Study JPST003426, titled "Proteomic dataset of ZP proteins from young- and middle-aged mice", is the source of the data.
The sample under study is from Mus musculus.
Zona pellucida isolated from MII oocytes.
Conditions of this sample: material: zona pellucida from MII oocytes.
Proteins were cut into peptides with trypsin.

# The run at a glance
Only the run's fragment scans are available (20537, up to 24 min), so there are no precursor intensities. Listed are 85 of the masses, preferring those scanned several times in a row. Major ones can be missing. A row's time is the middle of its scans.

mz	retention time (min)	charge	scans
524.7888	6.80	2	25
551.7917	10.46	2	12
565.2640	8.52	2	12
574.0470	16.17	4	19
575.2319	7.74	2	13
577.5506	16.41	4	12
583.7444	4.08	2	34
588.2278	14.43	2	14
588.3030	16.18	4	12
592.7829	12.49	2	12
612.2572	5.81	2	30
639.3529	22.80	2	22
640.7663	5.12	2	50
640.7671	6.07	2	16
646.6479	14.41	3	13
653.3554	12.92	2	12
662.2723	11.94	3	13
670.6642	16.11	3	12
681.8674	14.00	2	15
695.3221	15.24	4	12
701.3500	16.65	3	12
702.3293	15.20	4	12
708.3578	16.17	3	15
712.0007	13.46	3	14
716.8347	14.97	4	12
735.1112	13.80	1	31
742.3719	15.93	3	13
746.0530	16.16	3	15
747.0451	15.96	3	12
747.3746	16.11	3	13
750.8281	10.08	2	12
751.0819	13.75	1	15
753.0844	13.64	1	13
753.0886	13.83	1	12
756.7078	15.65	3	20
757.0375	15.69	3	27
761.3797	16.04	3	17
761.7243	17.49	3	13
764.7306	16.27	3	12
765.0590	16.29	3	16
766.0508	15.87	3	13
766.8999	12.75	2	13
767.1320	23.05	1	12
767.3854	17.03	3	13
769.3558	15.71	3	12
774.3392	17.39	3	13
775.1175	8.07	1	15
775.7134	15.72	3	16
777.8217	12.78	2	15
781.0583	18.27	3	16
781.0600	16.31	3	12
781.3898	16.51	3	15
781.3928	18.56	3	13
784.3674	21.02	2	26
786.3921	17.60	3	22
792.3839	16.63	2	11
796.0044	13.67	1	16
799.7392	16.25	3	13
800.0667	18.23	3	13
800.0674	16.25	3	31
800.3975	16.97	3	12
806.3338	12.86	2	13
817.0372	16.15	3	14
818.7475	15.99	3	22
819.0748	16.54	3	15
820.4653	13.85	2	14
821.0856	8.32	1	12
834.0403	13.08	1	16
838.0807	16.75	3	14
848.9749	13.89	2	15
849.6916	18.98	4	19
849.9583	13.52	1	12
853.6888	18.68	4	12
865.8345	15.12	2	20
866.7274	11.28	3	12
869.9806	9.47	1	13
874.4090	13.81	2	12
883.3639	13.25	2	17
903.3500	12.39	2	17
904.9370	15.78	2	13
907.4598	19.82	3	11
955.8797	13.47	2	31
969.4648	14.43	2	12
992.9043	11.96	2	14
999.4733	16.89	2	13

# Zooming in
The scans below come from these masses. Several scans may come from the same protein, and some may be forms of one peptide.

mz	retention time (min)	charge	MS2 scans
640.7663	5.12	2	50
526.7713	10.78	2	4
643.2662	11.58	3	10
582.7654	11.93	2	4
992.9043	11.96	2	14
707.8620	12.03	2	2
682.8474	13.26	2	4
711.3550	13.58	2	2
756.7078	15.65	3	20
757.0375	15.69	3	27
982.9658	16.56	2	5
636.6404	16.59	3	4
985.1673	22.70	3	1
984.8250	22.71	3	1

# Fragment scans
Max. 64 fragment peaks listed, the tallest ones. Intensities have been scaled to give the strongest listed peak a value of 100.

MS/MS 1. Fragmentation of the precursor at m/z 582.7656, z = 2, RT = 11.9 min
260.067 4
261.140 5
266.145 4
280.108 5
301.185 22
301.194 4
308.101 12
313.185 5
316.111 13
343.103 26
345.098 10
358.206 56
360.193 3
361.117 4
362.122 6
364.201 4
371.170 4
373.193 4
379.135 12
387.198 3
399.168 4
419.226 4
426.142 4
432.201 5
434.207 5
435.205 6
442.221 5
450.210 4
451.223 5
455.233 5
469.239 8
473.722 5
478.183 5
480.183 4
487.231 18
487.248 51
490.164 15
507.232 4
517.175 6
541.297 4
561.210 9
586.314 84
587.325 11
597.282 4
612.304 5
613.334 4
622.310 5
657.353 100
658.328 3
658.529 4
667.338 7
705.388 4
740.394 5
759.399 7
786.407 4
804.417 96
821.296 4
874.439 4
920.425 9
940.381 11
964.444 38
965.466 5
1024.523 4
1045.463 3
Best match: EAC(cam)FAVEGPK(cam) [45%]; EAC(cam)FAVE(cam)GPK [15%]
Source protein: Albumin (ALB, P02769, Bos taurus), a common contaminant, if the peptide is right
Annotated peaks, assuming the first: 301.185 y2; 343.103 b3-H2O; 358.206 y3; 361.117 b3; 469.239 y4-H2O; 473.722 y8-H2O++; 487.248 y4; 561.210 b5-H2O; 586.314 y5; 657.353 y6; 786.407 y7-H2O; 804.417 y7; 964.444 y8

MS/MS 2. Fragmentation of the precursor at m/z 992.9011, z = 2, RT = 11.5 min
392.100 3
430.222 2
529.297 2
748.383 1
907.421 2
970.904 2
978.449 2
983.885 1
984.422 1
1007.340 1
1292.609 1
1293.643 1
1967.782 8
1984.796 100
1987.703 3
Best match: C(cam)C(cam)AADDKE(cam)AC(cam)FAVEGPK [20%]; C(cam)C(cam)AADDK(cam)EAC(cam)FAVEGPK [20%]
Source protein: Albumin (ALB, P02769, Bos taurus), a common contaminant, if the peptide is right
Annotated peaks, assuming the first: 392.100 b3; 430.222 y4; 907.421 y8; 978.449 y9; 983.885 precursor-H2O++; 1007.340 b8; 1292.609 y11; 1984.796 precursor

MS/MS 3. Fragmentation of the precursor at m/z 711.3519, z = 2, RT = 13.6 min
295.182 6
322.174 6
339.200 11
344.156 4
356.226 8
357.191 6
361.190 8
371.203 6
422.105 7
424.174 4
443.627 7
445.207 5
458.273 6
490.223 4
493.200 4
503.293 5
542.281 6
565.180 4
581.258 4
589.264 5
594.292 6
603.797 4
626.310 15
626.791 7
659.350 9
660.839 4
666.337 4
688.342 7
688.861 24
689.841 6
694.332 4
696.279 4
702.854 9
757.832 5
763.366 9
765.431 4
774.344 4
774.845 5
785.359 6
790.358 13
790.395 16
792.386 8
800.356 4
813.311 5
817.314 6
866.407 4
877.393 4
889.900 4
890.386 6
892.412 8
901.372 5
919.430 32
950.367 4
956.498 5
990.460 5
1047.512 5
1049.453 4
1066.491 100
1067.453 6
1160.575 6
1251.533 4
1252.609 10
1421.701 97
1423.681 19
Best match: IK(glut)FEMEQNLR [80%]
Source protein: Keratin, type I cytoskeletal 9 (KRT9, P35527, Homo sapiens) (or a close relative), a common contaminant, if the peptide is right
Annotated peaks: 503.293 b3; 659.350 y5; 702.854 precursor-NH3++; 763.366 b5; 790.395 y6; 892.412 b6; 919.430 y7; 1049.453 y8-NH3; 1066.491 y8; 1421.701 precursor

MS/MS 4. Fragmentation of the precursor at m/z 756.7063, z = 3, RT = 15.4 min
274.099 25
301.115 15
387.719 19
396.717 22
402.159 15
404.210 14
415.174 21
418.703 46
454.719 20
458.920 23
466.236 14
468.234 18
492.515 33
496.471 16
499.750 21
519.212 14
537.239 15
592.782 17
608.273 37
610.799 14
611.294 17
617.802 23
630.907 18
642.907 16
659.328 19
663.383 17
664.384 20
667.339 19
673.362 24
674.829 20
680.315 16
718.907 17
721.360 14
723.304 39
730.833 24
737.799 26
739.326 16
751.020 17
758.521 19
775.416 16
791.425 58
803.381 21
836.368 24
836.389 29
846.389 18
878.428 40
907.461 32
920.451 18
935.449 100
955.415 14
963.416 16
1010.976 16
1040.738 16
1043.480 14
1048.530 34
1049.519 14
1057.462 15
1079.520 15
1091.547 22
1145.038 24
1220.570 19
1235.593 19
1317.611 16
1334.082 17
Best match: (cam)-LGEHNIDVLEGNEQFINAAK [40%]; LGEH(cam)NIDVLEGNEQFINAAK [20%]; LGE(cam)HNIDVLEGNEQFINAAK [10%]
Source protein: Trypsin (P00761, Sus scrofa), a common contaminant, if the peptide is right
Annotated peaks, assuming the first: 301.115 int. EGN; 418.703 b7++; 468.234 b8++; 608.273 b5; 610.799 y11++; 617.802 b11++; 663.383 y6; 667.339 y12++; 674.829 b12++; 721.360 b6; 730.833 b13-NH3++; 803.381 b14++; 836.389 b7; 907.461 a8; 935.449 b8; 1048.530 b9; 1049.519 y19++; 1091.547 y10; 1220.570 y11

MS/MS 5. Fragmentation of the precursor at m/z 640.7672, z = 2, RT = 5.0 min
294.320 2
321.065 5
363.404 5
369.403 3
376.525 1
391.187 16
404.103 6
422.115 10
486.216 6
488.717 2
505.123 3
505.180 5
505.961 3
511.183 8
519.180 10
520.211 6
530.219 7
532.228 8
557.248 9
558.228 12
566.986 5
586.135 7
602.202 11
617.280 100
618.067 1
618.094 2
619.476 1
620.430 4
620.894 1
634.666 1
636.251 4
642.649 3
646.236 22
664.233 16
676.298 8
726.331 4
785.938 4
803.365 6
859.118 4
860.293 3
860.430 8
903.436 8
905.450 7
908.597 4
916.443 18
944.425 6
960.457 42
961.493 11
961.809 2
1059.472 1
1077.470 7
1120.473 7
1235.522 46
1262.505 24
Best match: C(cam)C(cam)TK(glut)PESER [90%]
Source protein: Albumin (ALB, P02769, Bos taurus), a common contaminant
Annotated peaks: 321.065 b2; 391.187 y3; 404.103 b3-H2O; 422.115 b3; 617.280 y5; 646.236 b4-H2O; 664.233 b4; 960.457 y7; 1120.473 y8

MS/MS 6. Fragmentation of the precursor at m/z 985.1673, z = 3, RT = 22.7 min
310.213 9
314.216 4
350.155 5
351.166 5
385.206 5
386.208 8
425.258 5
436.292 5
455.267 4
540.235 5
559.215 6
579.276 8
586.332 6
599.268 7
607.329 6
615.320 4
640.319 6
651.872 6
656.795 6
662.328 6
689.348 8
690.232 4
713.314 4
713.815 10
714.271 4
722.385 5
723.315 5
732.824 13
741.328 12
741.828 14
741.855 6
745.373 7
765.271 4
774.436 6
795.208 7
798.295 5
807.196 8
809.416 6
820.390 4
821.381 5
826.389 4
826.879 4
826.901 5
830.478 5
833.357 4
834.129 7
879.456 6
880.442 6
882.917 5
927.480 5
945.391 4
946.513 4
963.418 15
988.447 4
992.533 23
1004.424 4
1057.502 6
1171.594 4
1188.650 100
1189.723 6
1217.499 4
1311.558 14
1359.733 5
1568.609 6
Best match: AALEFQDGMYANLGIGIPVLASNYISPK isolated at M+1 [50%]; AALEFQDGMYAN(deam)LGIGIPVLASNYISPK [5%]
Source protein: Succinyl-CoA:3-ketoacid coenzyme A transferase 2A, mitochondrial (Oxct2a, Q9JJN4) (or a close relative), if the peptide is right
Annotated peaks, assuming the first: 310.213 int. IPV; 385.206 b4; 879.456 y8; 963.418 b9; 992.533 y9; 1188.650 y11; 1311.558 b12

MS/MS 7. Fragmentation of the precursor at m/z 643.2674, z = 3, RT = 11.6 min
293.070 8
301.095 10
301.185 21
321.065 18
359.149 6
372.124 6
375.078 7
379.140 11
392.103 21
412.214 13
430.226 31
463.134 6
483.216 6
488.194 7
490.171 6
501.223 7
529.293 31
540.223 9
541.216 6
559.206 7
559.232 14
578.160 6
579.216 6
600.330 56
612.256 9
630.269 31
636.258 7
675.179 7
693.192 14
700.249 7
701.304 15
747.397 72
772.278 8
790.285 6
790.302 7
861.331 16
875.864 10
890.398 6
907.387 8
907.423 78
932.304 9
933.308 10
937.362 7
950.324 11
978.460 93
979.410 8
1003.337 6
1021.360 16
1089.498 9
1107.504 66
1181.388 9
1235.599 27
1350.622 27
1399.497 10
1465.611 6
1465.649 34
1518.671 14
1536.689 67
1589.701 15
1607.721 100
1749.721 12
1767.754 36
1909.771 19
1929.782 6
Best match: C(cam)C(cam)AADDKEAC(cam)FAVEGPK [99%]
Source protein: Albumin (ALB, P02769, Bos taurus), a common contaminant
Annotated peaks: 293.070 a2; 301.185 y3; 321.065 b2; 379.140 int. AC(cam)F; 392.103 b3; 412.214 y4-H2O; 430.226 y4; 463.134 b4; 488.194 int. DDKE; 529.293 y5; 578.160 b5; 600.330 y6; 675.179 b6-H2O; 693.192 b6; 700.249 b12++; 747.397 y7; 875.864 y16-NH3++; 890.398 y8-NH3; 907.423 y8; 933.308 b8-NH3; 950.324 b8; 978.460 y9; 1021.360 b9; 1089.498 y10-H2O; 1107.504 y10; 1181.388 b10; 1235.599 y11; 1350.622 y12; 1399.497 b12; 1465.649 y13; 1518.671 y14-H2O; 1536.689 y14; 1589.701 y15-H2O; 1607.721 y15; 1767.754 y16

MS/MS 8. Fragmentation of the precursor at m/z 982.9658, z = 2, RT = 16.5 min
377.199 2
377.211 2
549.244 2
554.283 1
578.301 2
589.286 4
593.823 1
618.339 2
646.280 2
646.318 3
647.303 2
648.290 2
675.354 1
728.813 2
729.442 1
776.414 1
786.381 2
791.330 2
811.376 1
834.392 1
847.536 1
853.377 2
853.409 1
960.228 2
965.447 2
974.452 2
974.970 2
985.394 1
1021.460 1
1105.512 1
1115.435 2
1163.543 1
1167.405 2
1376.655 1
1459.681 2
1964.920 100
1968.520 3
Best match: (cam)-LFTFHADIC(cam)TLPDTEK [25%]; LFTFH(cam)ADIC(cam)TLPDTEK [5%]
Source protein: Albumin (ALB, P02769, Bos taurus), a common contaminant, if the peptide is right
Annotated peaks, assuming the first: 377.199 y3; 589.286 y5; 786.381 y7-NH3; 974.452 precursor-NH3++; 1376.655 b11

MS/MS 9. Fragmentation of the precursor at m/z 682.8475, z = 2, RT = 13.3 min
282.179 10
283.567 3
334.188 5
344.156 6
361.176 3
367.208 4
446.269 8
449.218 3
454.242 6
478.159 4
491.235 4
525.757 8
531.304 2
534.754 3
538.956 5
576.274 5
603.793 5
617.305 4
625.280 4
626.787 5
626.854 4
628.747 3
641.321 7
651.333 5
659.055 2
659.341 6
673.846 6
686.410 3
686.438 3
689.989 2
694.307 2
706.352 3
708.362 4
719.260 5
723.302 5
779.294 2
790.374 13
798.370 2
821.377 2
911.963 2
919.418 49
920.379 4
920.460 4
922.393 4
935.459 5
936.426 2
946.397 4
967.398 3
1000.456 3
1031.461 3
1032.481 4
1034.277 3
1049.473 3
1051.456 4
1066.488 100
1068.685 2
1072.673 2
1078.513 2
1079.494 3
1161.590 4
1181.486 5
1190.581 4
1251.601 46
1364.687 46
Best match: IK(cam)FEMEQNLR [85%]; (cam)-IKFEMEQNLR [5%]
Source protein: Keratin, type I cytoskeletal 9 (KRT9, P35527, Homo sapiens) (or a close relative), a common contaminant
Annotated peaks, assuming the first: 282.179 b2-NH3; 446.269 b3; 617.305 y9-H2O++; 641.321 y5-H2O; 659.341 y5; 673.846 precursor-H2O++; 706.352 b5; 790.374 y6; 919.418 y7; 1049.473 y8-NH3; 1066.488 y8; 1190.581 b9; 1251.601 y9; 1364.687 precursor

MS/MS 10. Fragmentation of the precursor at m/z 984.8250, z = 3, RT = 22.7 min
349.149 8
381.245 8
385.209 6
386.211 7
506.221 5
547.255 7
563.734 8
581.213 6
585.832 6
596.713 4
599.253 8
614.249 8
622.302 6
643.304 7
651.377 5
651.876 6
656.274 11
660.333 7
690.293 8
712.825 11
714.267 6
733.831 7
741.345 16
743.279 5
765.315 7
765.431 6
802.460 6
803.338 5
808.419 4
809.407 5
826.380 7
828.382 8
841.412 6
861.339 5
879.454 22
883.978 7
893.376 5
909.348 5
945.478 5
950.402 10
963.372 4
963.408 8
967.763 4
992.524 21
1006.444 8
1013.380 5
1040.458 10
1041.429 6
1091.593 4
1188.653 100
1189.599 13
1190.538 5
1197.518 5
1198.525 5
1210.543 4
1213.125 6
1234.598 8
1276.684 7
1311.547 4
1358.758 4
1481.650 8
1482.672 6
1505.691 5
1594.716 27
Best match: AALEFQDGMYANLGIGIPVLASNYISPK [90%]
Source protein: Succinyl-CoA:3-ketoacid coenzyme A transferase 2A, mitochondrial (Oxct2a, Q9JJN4) (or a close relative)
Annotated peaks: 349.149 int. YAN; 381.245 int. IGIP; 385.209 b4; 585.832 y11-H2O++; 643.304 b6-NH3; 651.377 y12++; 651.876 y12++ 13C; 660.333 b6; 808.419 y7; 879.454 y8; 963.408 b9; 992.524 y9; 1091.593 y10; 1188.653 y11; 1197.518 b11; 1198.525 b11 13C; 1311.547 b12; 1358.758 y13; 1481.650 b14; 1594.716 b15

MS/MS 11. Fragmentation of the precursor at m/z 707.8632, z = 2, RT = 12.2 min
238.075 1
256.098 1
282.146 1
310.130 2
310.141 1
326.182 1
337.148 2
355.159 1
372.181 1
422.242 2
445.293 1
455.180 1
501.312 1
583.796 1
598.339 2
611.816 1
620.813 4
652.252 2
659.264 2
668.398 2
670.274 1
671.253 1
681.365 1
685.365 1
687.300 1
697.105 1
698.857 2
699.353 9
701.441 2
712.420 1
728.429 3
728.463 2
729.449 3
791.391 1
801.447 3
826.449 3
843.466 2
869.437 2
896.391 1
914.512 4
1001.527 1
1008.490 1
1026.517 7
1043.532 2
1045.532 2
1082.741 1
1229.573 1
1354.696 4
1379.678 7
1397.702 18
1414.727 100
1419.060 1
Best match: (cam)-QSVEADINGLRR [35%]
Source protein: Keratin, type I cytoskeletal 10 (KRT10, P13645, Homo sapiens) (or a close relative), a common contaminant, if the peptide is right
Annotated peaks: 256.098 b2-NH3; 355.159 b3-NH3; 372.181 b3; 422.242 y7++; 598.339 y5-NH3; 611.816 b11-H2O++; 620.813 b11++; 670.274 b6-NH3; 687.300 b6; 698.857 precursor-H2O++; 699.353 precursor-NH3++; 728.463 y6; 826.449 y7-NH3; 843.466 y7; 896.391 b8-H2O; 914.512 y8; 1026.517 y9-NH3; 1414.727 precursor

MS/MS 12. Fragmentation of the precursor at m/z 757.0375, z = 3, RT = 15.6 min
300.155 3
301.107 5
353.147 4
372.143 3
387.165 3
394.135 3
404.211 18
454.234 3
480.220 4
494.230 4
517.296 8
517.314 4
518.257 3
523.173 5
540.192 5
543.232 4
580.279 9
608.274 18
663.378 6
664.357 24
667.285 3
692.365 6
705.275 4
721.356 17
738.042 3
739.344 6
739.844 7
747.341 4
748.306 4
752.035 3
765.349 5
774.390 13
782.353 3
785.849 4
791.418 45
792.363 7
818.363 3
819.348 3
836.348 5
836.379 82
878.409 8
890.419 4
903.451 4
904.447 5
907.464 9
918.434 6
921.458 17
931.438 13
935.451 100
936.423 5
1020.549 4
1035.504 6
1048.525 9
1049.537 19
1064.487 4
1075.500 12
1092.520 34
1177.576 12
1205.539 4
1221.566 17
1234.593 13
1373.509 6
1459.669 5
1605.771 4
Best match: no reliable match

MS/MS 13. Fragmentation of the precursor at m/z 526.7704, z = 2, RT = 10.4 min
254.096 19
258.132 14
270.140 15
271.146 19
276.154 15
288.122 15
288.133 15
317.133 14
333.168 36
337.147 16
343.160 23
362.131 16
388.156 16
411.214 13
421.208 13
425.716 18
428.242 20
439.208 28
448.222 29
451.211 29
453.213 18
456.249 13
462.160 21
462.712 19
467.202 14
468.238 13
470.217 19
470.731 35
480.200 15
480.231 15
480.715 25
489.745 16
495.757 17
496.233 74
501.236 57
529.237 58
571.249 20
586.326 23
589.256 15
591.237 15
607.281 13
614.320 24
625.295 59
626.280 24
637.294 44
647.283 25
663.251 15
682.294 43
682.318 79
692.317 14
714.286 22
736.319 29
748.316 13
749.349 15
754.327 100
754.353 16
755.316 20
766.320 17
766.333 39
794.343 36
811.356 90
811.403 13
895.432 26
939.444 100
Best match: IK(cam)EWYEK [45%]; IKE(cam)WYEK [15%]; (cam)-IKEWYEK [10%]
Source protein: Keratin, type I cytoskeletal 10 (KRT10, P13645, Homo sapiens) (or a close relative), a common contaminant, if the peptide is right
Annotated peaks, assuming the first: 276.154 y2; 411.214 b3-NH3; 421.208 y3-H2O; 428.242 b3; 439.208 y3; 586.326 a4; 607.281 y4-H2O; 614.320 b4; 625.295 y4; 736.319 y5-H2O; 754.353 y5; 939.444 y6

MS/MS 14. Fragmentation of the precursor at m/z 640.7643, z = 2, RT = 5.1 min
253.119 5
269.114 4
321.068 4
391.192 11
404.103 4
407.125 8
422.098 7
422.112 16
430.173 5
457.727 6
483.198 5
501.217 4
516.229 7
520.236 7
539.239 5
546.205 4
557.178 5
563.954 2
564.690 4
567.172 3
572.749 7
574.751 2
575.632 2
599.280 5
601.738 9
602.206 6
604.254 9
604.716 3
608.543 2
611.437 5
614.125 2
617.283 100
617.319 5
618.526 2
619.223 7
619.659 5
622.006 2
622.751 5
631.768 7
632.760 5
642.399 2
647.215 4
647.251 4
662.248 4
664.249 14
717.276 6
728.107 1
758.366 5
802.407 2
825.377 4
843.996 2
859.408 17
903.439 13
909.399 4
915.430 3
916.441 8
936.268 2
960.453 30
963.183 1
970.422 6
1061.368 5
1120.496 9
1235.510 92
The same precursor as scan 5 and at about the same time. Recurring here: that scan's b2, b3, y3, y5, y7 and y8.
Best match: C(cam)C(cam)TK(glut)PESER [90%]
Source protein: Albumin (ALB, P02769, Bos taurus), a common contaminant
Annotated peaks: 321.068 b2; 391.192 y3; 404.103 b3-H2O; 422.112 b3; 520.236 y4; 599.280 y5-H2O; 617.283 y5; 631.768 precursor-H2O++; 647.215 b4-NH3; 664.249 b4; 859.408 y6; 960.453 y7; 1120.496 y8

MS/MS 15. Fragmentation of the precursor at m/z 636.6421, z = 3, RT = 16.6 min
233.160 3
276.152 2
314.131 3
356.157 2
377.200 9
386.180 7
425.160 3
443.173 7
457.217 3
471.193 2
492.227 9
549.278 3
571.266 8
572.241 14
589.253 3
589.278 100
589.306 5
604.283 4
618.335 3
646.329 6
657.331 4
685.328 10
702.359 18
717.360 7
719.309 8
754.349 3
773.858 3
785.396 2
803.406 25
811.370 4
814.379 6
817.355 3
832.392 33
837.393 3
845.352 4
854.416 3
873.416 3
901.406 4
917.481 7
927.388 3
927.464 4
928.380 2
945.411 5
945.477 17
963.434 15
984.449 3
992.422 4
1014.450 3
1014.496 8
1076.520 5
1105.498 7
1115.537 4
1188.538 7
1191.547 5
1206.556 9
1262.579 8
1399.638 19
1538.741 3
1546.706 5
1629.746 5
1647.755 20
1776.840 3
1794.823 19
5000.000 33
Best match: LFTFHADIC(cam)TLPDTEK [99%]
Source protein: Albumin (ALB, P02769, Bos taurus), a common contaminant
Annotated peaks: 233.160 a2; 276.152 y2; 314.131 int. PDT; 377.200 y3; 386.180 int. TFH; 443.173 int. PDTE; 457.217 int. TFHA; 471.193 int. FHAD; 492.227 y4; 571.266 y5-H2O; 589.278 y5; 618.335 a5; 646.329 b5; 685.328 y6-NH3; 702.359 y6; 717.360 b6; 773.858 y13++; 785.396 y7-H2O; 803.406 y7; 814.379 b7-H2O; 832.392 b7; 917.481 a8; 927.464 b8-H2O; 945.477 b8; 963.434 y8; 1076.520 y9; 1105.498 b9; 1188.538 b10-H2O; 1191.547 y10; 1206.556 b10; 1262.579 y11; 1399.638 y12; 1546.706 y13; 1629.746 y14-H2O; 1647.755 y14; 1794.823 y15

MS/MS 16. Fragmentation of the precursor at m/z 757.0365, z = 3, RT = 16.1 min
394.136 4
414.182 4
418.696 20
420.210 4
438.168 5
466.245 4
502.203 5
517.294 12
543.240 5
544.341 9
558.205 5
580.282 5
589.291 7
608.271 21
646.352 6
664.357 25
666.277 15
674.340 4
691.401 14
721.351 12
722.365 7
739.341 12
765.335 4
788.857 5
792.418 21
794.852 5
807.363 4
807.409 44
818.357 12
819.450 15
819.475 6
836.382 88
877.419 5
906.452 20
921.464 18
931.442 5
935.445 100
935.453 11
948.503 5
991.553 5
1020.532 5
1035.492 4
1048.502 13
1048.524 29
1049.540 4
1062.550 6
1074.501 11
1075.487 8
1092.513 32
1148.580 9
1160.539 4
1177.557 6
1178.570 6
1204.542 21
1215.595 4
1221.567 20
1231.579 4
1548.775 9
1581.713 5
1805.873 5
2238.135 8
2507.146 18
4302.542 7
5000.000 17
Best match: (cam)-LGEHNINVLEGNEQFVNSAK [25%]; LGEH(cam)NINVLEGNEQFVNSAK [10%]; LGE(cam)HNINVLEGNEQFVNSAK [5%]
Source protein: Trypsin-4 (Try4, Q9R0T7) (or a close relative), if the peptide is right
Annotated peaks, assuming the first: 580.282 b10-NH3++; 608.271 b5; 674.340 b12++; 721.351 b6; 1204.542 y11-H2O; 1215.595 b11-H2O; 1548.775 y14

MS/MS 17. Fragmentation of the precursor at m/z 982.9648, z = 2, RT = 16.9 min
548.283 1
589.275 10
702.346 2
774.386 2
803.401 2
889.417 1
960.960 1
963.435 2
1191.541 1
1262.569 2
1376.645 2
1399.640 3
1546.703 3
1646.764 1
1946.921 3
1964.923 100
Against scan 15, the neutral mass is about 57.01 Da heavier. Shared peaks include that scan's y5, y6, y7, y8, y10, y11, y12 and y13. Moved by the same mass: scan 15's b6 to 774.386, b7 to 889.417.
Best match: (cam)-LFTFHADIC(cam)TLPDTEK [70%]
Source protein: Albumin (ALB, P02769, Bos taurus), a common contaminant, if the peptide is right
Annotated peaks: 548.283 b4-H2O; 589.275 y5; 702.346 y6; 774.386 b6; 803.401 y7; 889.417 b7; 963.435 y8; 1191.541 y10; 1262.569 y11; 1376.645 b11; 1399.640 y12; 1546.703 y13; 1964.923 precursor

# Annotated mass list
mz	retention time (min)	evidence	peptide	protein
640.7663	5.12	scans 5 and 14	C(cam)C(cam)TK(glut)PESER	ALB of Bos taurus, a contaminant
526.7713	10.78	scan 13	IK(cam)EWYEK (only a guess)	KRT10 of Homo sapiens (or a close relative), a contaminant, if the peptide is right
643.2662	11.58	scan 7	C(cam)C(cam)AADDKEAC(cam)FAVEGPK	ALB of Bos taurus, a contaminant
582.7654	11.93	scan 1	EAC(cam)FAVEGPK(cam) (only a guess)	ALB of Bos taurus, a contaminant, if the peptide is right
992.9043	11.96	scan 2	C(cam)C(cam)AADDKE(cam)AC(cam)FAVEGPK (only a guess)	ALB of Bos taurus, a contaminant, if the peptide is right
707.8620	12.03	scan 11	(cam)-QSVEADINGLRR (only a guess)	KRT10 of Homo sapiens (or a close relative), a contaminant, if the peptide is right
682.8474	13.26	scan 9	IK(cam)FEMEQNLR (site uncertain)	KRT9 of Homo sapiens (or a close relative), a contaminant
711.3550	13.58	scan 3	IK(glut)FEMEQNLR (uncertain)	KRT9 of Homo sapiens (or a close relative), a contaminant, if the peptide is right
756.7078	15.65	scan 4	(cam)-LGEHNIDVLEGNEQFINAAK (only a guess)	Trypsin (P00761) of Sus scrofa, a contaminant, if the peptide is right
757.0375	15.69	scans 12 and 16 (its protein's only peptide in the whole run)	(cam)-LGEHNINVLEGNEQFVNSAK (only a guess)	Try4 (or a close relative), if the peptide is right (rests on one peptide)
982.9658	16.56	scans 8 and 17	(cam)-LFTFHADIC(cam)TLPDTEK (uncertain)	ALB of Bos taurus, a contaminant, if the peptide is right
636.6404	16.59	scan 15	LFTFHADIC(cam)TLPDTEK	ALB of Bos taurus, a contaminant
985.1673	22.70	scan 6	AALEFQDGMYANLGIGIPVLASNYISPK isolated at M+1 (only a guess)	Oxct2a (or a close relative), if the peptide is right
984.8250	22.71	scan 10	AALEFQDGMYANLGIGIPVLASNYISPK	Oxct2a (or a close relative)

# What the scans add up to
- Scans 5, 7, 14 and 15: 3 peptides of Albumin (ALB, P02769, Bos taurus), a common contaminant. These scans cover residues 460-468, 529-544 and 581-597 of its 607 residues. Scans 1, 2, 8 and 17 may belong here too.